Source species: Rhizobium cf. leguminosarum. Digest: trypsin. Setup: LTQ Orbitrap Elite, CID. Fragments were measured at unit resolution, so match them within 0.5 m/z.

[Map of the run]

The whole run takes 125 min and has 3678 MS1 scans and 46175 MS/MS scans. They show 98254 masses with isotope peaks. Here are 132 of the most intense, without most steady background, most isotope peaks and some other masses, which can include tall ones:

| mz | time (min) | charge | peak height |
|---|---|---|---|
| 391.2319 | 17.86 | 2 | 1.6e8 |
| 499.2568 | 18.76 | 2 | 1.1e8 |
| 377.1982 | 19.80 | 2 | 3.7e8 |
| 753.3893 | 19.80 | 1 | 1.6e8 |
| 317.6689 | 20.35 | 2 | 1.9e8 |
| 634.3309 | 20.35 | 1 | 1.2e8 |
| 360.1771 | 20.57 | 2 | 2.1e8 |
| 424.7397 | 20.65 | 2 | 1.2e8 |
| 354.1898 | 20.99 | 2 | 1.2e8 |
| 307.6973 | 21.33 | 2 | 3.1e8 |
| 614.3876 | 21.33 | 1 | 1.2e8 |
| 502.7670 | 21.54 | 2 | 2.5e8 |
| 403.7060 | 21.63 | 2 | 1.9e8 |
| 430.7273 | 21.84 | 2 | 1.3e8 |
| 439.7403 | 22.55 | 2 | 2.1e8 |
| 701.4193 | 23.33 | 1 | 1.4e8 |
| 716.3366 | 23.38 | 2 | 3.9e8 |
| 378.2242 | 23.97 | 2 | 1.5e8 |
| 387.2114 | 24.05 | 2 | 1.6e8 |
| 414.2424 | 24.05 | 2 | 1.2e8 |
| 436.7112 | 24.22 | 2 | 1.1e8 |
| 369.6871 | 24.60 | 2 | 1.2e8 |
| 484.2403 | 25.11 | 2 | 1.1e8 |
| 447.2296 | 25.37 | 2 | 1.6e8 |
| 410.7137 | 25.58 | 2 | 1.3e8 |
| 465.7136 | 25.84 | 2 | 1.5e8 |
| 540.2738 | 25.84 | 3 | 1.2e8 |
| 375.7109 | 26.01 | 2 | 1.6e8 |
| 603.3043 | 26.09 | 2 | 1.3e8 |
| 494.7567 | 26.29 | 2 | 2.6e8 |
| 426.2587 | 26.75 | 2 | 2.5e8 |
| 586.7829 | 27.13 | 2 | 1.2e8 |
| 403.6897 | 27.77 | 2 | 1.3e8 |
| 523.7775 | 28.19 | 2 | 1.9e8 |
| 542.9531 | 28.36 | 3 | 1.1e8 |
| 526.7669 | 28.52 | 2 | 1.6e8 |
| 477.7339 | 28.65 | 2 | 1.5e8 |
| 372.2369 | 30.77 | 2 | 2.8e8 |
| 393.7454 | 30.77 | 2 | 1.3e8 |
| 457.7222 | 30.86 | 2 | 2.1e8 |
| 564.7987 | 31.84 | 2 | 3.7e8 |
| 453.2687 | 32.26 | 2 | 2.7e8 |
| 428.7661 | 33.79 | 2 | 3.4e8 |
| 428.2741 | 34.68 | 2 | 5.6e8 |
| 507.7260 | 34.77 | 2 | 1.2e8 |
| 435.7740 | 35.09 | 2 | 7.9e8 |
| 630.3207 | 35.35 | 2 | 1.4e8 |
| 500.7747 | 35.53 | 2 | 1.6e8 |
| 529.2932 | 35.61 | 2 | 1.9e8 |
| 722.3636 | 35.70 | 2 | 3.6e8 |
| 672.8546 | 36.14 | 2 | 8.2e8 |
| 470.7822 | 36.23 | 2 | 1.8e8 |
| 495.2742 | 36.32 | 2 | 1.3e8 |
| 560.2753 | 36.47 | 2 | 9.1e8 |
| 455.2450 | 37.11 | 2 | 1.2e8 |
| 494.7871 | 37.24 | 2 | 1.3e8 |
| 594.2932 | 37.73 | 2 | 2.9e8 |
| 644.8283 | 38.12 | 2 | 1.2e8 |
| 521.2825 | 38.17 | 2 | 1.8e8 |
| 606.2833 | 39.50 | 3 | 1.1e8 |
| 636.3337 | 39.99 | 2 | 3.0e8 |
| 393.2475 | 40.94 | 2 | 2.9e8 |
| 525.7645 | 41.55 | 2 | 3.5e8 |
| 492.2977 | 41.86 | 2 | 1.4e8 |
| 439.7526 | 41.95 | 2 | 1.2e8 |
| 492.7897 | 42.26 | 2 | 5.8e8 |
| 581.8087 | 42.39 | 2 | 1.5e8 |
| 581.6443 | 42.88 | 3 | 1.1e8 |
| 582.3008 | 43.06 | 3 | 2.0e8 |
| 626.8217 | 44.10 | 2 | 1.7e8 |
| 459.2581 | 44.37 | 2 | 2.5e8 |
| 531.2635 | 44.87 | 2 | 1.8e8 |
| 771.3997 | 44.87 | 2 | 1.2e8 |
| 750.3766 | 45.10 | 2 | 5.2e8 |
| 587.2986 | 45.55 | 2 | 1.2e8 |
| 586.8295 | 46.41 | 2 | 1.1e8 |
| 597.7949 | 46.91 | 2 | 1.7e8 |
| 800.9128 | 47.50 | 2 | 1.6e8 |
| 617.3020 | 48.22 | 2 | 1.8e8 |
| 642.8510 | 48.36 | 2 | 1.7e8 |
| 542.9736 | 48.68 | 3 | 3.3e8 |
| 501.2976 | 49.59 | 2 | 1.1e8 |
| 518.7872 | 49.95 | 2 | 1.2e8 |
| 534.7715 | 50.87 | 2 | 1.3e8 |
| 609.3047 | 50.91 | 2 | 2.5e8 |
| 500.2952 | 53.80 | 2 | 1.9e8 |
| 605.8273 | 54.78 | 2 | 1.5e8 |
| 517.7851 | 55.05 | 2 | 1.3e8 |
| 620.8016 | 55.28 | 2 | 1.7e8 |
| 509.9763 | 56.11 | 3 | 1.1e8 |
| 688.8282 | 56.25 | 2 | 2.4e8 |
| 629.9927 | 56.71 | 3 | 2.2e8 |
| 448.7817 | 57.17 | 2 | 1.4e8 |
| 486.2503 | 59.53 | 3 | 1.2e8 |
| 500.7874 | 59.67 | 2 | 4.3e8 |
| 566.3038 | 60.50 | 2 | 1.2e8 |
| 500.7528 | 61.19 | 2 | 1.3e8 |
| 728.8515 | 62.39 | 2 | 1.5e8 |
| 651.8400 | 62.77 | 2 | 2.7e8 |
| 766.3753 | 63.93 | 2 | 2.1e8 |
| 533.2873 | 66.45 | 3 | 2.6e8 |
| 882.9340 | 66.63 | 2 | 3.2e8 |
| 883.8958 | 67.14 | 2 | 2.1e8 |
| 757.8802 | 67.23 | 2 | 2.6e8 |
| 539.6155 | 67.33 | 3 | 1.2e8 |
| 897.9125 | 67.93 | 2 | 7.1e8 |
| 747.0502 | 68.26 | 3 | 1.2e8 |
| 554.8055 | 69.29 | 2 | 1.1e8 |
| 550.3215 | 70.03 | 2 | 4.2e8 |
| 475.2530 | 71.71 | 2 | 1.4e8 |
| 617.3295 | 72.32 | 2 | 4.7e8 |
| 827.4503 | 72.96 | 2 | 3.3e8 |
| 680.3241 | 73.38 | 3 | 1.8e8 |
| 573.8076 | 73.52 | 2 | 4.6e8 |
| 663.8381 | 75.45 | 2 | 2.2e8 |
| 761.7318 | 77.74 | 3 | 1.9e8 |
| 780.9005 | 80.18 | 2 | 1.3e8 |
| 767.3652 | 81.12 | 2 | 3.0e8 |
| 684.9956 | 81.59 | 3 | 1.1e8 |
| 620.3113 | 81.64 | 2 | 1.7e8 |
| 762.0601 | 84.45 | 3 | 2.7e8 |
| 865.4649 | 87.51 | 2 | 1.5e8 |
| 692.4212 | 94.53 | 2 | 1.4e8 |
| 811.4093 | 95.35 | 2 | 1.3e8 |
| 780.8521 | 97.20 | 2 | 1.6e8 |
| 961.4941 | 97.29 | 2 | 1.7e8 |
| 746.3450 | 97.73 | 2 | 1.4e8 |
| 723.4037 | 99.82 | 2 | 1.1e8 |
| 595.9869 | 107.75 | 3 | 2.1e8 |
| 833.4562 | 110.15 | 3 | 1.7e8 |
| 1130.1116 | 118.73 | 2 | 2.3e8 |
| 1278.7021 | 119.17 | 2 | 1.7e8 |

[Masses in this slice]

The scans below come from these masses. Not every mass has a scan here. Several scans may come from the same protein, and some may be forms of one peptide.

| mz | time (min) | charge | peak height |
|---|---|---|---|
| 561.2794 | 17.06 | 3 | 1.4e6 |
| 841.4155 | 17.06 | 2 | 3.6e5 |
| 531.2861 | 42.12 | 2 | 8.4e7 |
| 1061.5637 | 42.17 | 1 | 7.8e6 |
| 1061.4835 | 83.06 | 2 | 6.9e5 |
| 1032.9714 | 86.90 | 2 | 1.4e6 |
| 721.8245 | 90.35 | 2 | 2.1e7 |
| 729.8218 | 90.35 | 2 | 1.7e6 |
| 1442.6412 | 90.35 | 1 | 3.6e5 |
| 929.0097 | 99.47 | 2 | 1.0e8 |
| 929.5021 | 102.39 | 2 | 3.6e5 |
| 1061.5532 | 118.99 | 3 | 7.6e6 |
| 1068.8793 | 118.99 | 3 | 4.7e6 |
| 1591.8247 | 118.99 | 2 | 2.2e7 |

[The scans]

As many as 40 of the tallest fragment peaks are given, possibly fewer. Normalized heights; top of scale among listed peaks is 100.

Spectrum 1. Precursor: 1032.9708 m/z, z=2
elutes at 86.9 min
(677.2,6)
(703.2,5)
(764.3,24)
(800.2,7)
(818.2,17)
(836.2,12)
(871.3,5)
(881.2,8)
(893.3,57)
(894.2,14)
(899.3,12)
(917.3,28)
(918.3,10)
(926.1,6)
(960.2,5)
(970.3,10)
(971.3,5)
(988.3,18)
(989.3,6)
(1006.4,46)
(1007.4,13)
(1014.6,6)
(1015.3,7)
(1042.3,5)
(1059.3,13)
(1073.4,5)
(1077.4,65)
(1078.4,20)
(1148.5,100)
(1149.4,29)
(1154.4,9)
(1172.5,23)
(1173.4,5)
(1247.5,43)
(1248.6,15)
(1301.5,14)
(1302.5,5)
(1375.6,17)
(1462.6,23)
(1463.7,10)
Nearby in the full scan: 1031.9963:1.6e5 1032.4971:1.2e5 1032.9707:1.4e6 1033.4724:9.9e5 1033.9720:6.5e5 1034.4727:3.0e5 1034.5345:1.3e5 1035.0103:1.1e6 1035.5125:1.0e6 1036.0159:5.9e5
Interpretation: VDGDSESQVAAIESCIADGAK (high, 99%)
Protein: Periplasmic binding protein domain family protein (DLJ82_3466, A0A2Z4YHW9, Rhizobium leguminosarum)
Peaks accounted for:
  677.2 y7
  764.3 y8
  800.2 b8-H2O
  818.2 b8
  893.3 y9
  894.2 y9 isotope
  899.3 b9-H2O
  917.3 b9
  918.3 b9 isotope
  926.1 y19++
  970.3 b10-H2O
  988.3 b10
  989.3 b10 isotope
  1006.4 y10
  1007.4 y10 isotope
  1042.3 b11-NH3
  1059.3 b11
  1077.4 y11
  1078.4 y11 isotope
  1148.5 y12
  1149.4 y12 isotope
  1154.4 b12-H2O
  1172.5 b12
  1173.4 b12 isotope
  1247.5 y13
  1248.6 y13 isotope
  1301.5 b13
  1302.5 b13 isotope
  1375.6 y14
  1462.6 y15
  1463.7 y15 isotope

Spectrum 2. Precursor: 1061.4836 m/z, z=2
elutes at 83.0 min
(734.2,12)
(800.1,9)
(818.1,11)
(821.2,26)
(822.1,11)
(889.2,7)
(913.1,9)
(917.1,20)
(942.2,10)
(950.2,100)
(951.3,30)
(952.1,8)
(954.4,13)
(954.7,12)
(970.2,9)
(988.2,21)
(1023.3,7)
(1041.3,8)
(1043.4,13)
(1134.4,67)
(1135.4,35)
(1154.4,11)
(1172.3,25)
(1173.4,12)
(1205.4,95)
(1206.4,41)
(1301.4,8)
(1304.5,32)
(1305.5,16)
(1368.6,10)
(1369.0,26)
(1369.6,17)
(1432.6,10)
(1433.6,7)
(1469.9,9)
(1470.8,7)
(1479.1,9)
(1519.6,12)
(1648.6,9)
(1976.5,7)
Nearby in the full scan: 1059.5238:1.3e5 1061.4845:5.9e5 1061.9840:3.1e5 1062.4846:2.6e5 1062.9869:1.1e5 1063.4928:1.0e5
Relative to scan 1, the neutral mass is about 57.03 Da heavier. Shared peaks include scan 1's b8, b9, b10, b12 and b13. Shifted by that mass: scan 1's y7 to 734.2, y8 to 821.2, y9 to 950.2, y11 to 1134.4, y12 to 1205.4.
Interpretation: VDGDSESQVAAIESC(cam)IADGAK (high, 99%)
Protein: Periplasmic binding protein domain family protein (DLJ82_3466, A0A2Z4YHW9, Rhizobium leguminosarum)
Peaks accounted for:
  734.2 y7
  800.1 b8-H2O
  818.1 b8
  821.2 y8
  822.1 y8 isotope
  889.2 a9
  917.1 b9
  950.2 y9
  951.3 y9 isotope
  954.4 y19++
  970.2 b10-H2O
  988.2 b10
  1041.3 b11-H2O
  1134.4 y11
  1135.4 y11 isotope
  1154.4 b12-H2O
  1172.3 b12
  1173.4 b12 isotope
  1205.4 y12
  1206.4 y12 isotope
  1301.4 b13
  1304.5 y13
  1305.5 y13 isotope
  1432.6 y14
  1433.6 y14 isotope
  1519.6 y15
  1648.6 y16

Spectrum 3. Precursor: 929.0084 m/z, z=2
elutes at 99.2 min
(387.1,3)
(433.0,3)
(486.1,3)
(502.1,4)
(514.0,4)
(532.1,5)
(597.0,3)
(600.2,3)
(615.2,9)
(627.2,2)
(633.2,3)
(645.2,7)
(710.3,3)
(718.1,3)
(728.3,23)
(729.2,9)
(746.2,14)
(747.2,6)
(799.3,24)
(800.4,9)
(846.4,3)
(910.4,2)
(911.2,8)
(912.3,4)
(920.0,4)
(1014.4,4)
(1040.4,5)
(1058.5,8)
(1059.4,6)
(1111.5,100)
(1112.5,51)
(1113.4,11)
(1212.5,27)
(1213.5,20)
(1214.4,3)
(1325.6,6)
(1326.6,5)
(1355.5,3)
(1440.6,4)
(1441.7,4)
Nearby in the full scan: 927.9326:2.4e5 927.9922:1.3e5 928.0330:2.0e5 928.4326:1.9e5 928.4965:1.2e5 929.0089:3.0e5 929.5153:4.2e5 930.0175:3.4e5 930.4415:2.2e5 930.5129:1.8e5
Interpretation: VGFLDLTPSQPTVDVLR (high, 99%)
Protein: Periplasmic binding protein domain family protein (DLJ82_3466, A0A2Z4YHW9, Rhizobium leguminosarum)
Peaks accounted for:
  387.1 y3
  502.1 y4
  514.0 b5-H2O
  532.1 b5
  627.2 b6-H2O
  645.2 b6
  728.3 b7-H2O
  729.2 b7-H2O isotope
  746.2 b7
  747.2 b7 isotope
  799.3 y7
  800.4 y7 isotope
  910.4 y8-NH3
  920.0 parent-H2O++
  1014.4 y9
  1040.4 b10-H2O
  1058.5 b10
  1059.4 b10 isotope
  1111.5 y10
  1112.5 y10 isotope
  1212.5 y11
  1213.5 y11 isotope
  1325.6 y12
  1326.6 y12 isotope
  1355.5 b13
  1440.6 y13
  1441.7 y13 isotope

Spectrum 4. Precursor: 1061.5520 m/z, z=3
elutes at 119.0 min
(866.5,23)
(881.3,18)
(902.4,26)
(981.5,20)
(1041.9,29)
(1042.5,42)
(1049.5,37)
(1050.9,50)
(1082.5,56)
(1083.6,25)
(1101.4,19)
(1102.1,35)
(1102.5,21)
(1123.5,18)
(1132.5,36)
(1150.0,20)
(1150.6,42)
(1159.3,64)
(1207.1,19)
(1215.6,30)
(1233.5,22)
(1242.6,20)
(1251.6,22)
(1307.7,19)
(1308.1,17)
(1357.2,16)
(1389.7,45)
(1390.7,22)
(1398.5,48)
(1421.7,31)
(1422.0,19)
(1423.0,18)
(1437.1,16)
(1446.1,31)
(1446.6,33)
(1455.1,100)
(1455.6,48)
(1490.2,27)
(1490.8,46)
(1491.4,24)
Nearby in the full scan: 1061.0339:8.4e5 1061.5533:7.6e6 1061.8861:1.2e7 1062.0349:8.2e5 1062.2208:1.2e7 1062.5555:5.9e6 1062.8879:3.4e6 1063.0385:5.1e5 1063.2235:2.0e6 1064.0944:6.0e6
Interpretation: DAGLLVIALDTPLEPADAADATFATDNLLAGK (fairly high, 90%)
Protein: Periplasmic binding protein domain family protein (DLJ82_3466, A0A2Z4YHW9, Rhizobium leguminosarum)
Peaks accounted for:
  866.5 b9
  881.3 y18++
  902.4 y9
  981.5 b10
  1041.9 y21-H2O++
  1049.5 y10
  1050.9 y21++
  1082.5 b11
  1083.6 b11 isotope
  1101.4 y22++
  1150.0 y23-H2O++
  1150.6 y11
  1159.3 y23++
  1215.6 y24++
  1251.6 y25++
  1307.7 y26++
  1357.2 y27++
  1398.5 b28++
  1421.7 b14
  1455.1 b29++

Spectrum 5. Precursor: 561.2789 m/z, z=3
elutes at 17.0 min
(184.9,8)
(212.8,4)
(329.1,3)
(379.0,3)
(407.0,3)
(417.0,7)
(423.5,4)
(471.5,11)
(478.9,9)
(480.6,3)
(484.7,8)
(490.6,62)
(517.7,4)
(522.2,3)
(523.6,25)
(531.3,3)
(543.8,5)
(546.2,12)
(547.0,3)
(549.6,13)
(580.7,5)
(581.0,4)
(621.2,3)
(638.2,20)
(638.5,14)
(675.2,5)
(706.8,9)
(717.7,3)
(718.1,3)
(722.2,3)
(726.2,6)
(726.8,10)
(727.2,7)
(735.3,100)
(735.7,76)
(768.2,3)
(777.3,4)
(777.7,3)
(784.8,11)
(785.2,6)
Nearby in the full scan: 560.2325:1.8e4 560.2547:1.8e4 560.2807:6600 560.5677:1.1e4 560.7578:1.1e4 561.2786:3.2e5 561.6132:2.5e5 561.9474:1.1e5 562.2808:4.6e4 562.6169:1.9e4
Interpretation: IVGHDVTNGNEEGGRK (high, 99%)
Protein: Periplasmic binding protein domain family protein (DLJ82_3466, A0A2Z4YHW9, Rhizobium leguminosarum)
Peaks accounted for:
  184.9 a2
  407.0 b4
  417.0 y4
  423.5 y8++
  471.5 y13+++ or y9-H2O++
  480.6 y9++
  490.6 y14+++
  523.6 y15+++
  531.3 y10++
  546.2 y5
  547.0 y5 isotope
  580.7 y11++
  621.2 b6
  638.2 y12++
  675.2 y6
  706.8 y13++
  722.2 b7
  726.8 y14-NH3++ or y14-H2O++
  735.3 y14++
  768.2 b15++
  784.8 y15++

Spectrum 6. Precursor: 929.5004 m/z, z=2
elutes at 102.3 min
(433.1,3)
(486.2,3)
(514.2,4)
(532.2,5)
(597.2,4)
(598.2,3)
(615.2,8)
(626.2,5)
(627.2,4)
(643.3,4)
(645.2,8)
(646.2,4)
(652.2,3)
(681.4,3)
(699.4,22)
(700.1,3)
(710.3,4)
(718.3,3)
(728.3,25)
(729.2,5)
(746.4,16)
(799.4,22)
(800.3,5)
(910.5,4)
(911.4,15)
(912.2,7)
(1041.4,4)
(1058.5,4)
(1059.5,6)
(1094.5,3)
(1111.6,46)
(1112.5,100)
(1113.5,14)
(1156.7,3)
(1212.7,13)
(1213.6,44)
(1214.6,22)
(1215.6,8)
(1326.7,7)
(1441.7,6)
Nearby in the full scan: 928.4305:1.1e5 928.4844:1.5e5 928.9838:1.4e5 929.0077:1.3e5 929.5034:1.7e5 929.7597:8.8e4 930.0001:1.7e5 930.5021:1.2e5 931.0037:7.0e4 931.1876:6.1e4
Against scan 3, this peptide measures about 0.98 Da heavier. The peaks in common include that scan's b5, b6, b7 and y7.
Interpretation: VGFLDLTPSQ(deam)PTVDVLR (fairly high, 85%)
Protein: Periplasmic binding protein domain family protein (DLJ82_3466, A0A2Z4YHW9, Rhizobium leguminosarum)
Peaks accounted for:
  514.2 b5-H2O
  532.2 b5
  645.2 b6
  646.2 b6 isotope
  718.3 a7
  728.3 b7-H2O
  729.2 b7-H2O isotope
  746.4 b7
  799.4 y7
  800.3 y7 isotope
  910.5 y8-H2O
  911.4 y8-NH3
  912.2 y8-NH3 isotope
  1041.4 b10-H2O
  1059.5 b10
  1094.5 y10-H2O
  1112.5 y10
  1113.5 y10 isotope
  1213.6 y11
  1214.6 y11 isotope
  1326.7 y12
  1441.7 y13

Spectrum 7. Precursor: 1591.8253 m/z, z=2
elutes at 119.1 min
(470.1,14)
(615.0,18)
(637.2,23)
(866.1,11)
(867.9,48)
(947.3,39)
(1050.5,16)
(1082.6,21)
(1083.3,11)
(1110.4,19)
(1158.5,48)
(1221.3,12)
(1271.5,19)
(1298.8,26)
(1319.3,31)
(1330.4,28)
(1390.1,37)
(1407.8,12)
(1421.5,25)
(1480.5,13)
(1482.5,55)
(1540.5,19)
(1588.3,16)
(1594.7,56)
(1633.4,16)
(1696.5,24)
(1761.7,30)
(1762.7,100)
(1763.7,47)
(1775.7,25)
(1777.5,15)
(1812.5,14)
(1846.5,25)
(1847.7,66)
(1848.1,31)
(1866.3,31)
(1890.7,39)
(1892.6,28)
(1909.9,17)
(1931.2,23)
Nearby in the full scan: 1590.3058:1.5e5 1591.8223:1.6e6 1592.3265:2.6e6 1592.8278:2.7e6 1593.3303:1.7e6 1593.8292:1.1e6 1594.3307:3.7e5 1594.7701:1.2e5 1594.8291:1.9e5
Same neutral mass as scan 4, in a different charge state and at about the same time. Recurring here: that scan's b9, b11 and b14.
Interpretation: DAGLLVIALDTPLEPADAADATFATDNLLAGK (fairly high, 90%)
Protein: Periplasmic binding protein domain family protein (DLJ82_3466, A0A2Z4YHW9, Rhizobium leguminosarum)
Peaks accounted for:
  470.1 b5
  615.0 y6
  866.1 b9
  1082.6 b11
  1221.3 y12
  1407.8 y14
  1421.5 b14
  1761.7 y18
  1775.7 b18
  1890.7 y19

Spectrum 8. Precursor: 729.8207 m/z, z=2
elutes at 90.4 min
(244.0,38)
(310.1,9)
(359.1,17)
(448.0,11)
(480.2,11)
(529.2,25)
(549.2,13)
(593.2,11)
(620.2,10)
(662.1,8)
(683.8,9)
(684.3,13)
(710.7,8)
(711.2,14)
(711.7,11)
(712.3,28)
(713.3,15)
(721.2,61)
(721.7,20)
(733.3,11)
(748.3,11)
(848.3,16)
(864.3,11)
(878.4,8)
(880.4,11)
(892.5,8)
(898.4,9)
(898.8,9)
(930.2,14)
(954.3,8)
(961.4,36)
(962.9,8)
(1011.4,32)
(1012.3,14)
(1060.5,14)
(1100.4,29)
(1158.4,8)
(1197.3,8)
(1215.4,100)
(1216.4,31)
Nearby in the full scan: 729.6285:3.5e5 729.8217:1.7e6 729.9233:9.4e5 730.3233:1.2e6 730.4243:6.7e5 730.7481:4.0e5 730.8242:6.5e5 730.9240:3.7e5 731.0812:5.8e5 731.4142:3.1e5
Interpretation: DQGFMM(ox)GFGIDPK (medium, 80%); alternatively DQGFM(ox)MGFGIDPK (very low, 15%)
Same sequence; the site is what is uncertain.
Protein: Periplasmic binding protein domain family protein (DLJ82_3466, A0A2Z4YHW9, Rhizobium leguminosarum)
Fragments explained for the first candidate:
  244.0 b2 or y2
  359.1 y3
  448.0 b4
  529.2 y5
  733.3 y7
  880.4 y8
  930.2 b8
  1011.4 y9
  1012.3 y9 isotope
  1100.4 b10
  1158.4 y10
  1197.3 b11-H2O
  1215.4 y11
  1216.4 y11 isotope

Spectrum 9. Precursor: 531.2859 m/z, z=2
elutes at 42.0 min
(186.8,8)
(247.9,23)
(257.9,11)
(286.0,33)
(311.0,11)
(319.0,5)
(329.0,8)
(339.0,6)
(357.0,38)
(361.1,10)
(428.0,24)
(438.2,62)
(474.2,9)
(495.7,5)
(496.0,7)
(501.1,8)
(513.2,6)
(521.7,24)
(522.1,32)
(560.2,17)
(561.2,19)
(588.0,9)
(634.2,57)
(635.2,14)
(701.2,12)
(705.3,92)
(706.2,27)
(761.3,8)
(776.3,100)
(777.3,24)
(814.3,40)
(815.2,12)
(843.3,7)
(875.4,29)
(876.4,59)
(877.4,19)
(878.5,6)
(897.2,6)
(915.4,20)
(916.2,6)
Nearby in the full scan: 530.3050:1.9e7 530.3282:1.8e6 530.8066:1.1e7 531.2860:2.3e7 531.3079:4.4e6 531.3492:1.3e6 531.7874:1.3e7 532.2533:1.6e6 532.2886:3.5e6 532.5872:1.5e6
Interpretation: ADVAAC(cam)LITK (high, 99%)
Protein: Periplasmic binding protein domain family protein (DLJ82_3466, A0A2Z4YHW9, Rhizobium leguminosarum)
Peaks accounted for:
  247.9 y2
  257.9 a3
  286.0 b3
  329.0 a4
  339.0 b4-H2O
  357.0 b4
  361.1 y3
  428.0 b5
  438.2 y8++
  474.2 y4
  495.7 y9++
  522.1 parent-H2O++
  588.0 b6
  634.2 y5
  635.2 y5 isotope
  701.2 b7
  705.3 y6
  706.2 y6 isotope
  776.3 y7
  777.3 y7 isotope
  814.3 b8
  815.2 b8 isotope
  875.4 y8
  897.2 b9-H2O
  915.4 b9
  916.2 b9 isotope

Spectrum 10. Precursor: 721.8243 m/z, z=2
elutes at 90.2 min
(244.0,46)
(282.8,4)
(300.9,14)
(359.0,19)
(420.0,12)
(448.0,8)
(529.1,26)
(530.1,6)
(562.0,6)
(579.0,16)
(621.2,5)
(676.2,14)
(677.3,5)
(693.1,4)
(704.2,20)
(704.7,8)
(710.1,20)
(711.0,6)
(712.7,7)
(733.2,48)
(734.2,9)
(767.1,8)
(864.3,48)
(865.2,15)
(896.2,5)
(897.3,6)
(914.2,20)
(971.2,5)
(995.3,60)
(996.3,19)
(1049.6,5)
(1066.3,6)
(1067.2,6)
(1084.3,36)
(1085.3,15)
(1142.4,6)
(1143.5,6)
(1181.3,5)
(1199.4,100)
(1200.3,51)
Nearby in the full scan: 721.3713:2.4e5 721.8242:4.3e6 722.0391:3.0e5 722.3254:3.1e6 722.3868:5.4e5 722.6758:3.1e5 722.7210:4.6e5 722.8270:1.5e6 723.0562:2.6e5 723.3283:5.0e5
Interpretation: DQGFMMGFGIDPK (high, 99%)
Protein: Periplasmic binding protein domain family protein (DLJ82_3466, A0A2Z4YHW9, Rhizobium leguminosarum)
Peaks accounted for:
  244.0 y2 or b2
  282.8 b3-H2O
  300.9 b3
  359.0 y3
  420.0 a4
  448.0 b4
  529.1 y5
  530.1 y5 isotope
  562.0 b5-NH3
  579.0 b5
  676.2 y6
  677.3 y6 isotope
  693.1 b6-NH3
  710.1 b6
  711.0 b6 isotope
  712.7 parent-H2O++
  733.2 y7
  734.2 y7 isotope
  767.1 b7
  864.3 y8
  865.2 y8 isotope
  896.2 b8-H2O
  897.3 b8-NH3
  914.2 b8
  971.2 b9
  995.3 y9
  996.3 y9 isotope
  1066.3 b10-H2O
  1084.3 b10
  1085.3 b10 isotope
  1142.4 y10
  1199.4 y11
  1200.3 y11 isotope

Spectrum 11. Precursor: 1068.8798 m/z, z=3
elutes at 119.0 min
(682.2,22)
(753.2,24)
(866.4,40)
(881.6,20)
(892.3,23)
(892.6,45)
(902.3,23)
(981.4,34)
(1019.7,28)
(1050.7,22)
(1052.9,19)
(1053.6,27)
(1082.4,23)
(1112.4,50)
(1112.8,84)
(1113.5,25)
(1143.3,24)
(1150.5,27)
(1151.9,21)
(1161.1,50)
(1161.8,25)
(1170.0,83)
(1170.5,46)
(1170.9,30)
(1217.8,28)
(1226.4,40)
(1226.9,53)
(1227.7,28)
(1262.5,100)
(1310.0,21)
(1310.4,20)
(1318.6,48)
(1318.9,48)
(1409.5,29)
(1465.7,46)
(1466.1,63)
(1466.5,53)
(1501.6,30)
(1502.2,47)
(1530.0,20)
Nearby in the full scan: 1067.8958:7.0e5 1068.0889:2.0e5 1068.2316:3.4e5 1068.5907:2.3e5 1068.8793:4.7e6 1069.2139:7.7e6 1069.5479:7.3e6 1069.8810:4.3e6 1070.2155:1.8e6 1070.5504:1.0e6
Interpretation: DAGLLVIALDTPLEPADAADATFATDNLLAGK plus a sodium ion in place of a proton (+21.982 Da), site not determined (low, 40%)
Protein: Periplasmic binding protein domain family protein (DLJ82_3466, A0A2Z4YHW9, Rhizobium leguminosarum), if the peptide is right
Peaks accounted for:
  682.2 b7
  753.2 b8
  866.4 b9
  892.6 y18++
  902.3 y9
  981.4 b10
  1082.4 b11
  1112.8 y22++
  1143.3 b23-H2O++
  1150.5 y11
  1151.9 b23++
  1170.0 y23++
  1226.9 y24++
  1262.5 y25++
  1310.0 y26-NH3++ or y26-H2O++
  1318.9 y26++
  1409.5 b28++
  1466.1 b29++
  1501.6 b30++
  1530.0 b31++

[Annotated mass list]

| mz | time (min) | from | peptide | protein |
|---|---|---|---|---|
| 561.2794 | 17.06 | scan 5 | IVGHDVTNGNEEGGRK | Periplasmic binding protein domain family protein (A0A2Z4YHW9) |
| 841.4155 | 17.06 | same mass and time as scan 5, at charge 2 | IVGHDVTNGNEEGGRK | Periplasmic binding protein domain family protein (A0A2Z4YHW9) |
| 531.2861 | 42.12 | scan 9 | ADVAAC(cam)LITK | Periplasmic binding protein domain family protein (A0A2Z4YHW9) |
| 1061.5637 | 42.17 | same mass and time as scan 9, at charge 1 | ADVAAC(cam)LITK | Periplasmic binding protein domain family protein (A0A2Z4YHW9) |
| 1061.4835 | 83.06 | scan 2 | VDGDSESQVAAIESC(cam)IADGAK | Periplasmic binding protein domain family protein (A0A2Z4YHW9) |
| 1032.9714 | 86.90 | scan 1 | VDGDSESQVAAIESCIADGAK | Periplasmic binding protein domain family protein (A0A2Z4YHW9) |
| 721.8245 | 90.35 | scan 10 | DQGFMMGFGIDPK | Periplasmic binding protein domain family protein (A0A2Z4YHW9) |
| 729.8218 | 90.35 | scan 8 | DQGFMM(ox)GFGIDPK (site uncertain) | Periplasmic binding protein domain family protein (A0A2Z4YHW9) |
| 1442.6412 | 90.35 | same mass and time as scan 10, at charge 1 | DQGFMMGFGIDPK | Periplasmic binding protein domain family protein (A0A2Z4YHW9) |
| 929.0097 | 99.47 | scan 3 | VGFLDLTPSQPTVDVLR | Periplasmic binding protein domain family protein (A0A2Z4YHW9) |
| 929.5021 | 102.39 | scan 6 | VGFLDLTPSQ(deam)PTVDVLR | Periplasmic binding protein domain family protein (A0A2Z4YHW9) |
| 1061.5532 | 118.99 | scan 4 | DAGLLVIALDTPLEPADAADATFATDNLLAGK | Periplasmic binding protein domain family protein (A0A2Z4YHW9) |
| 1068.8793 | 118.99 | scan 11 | DAGLLVIALDTPLEPADAADATFATDNLLAGK with a sodium ion in place of a proton (+21.982 Da) (unlocalised) (only a guess) | Periplasmic binding protein domain family protein (A0A2Z4YHW9), if the peptide is right |
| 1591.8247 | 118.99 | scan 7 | DAGLLVIALDTPLEPADAADATFATDNLLAGK | Periplasmic binding protein domain family protein (A0A2Z4YHW9) |

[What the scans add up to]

- Scans 1, 2, 3, 4, 5, 6, 7, 8, 9 and 10: 6 peptides of Periplasmic binding protein domain family protein (DLJ82_3466, A0A2Z4YHW9, Rhizobium leguminosarum). These scans cover residues 24-33, 65-85, 106-137, 156-185 and 198-213 of its 339 residues. Scan 11 may belong here too.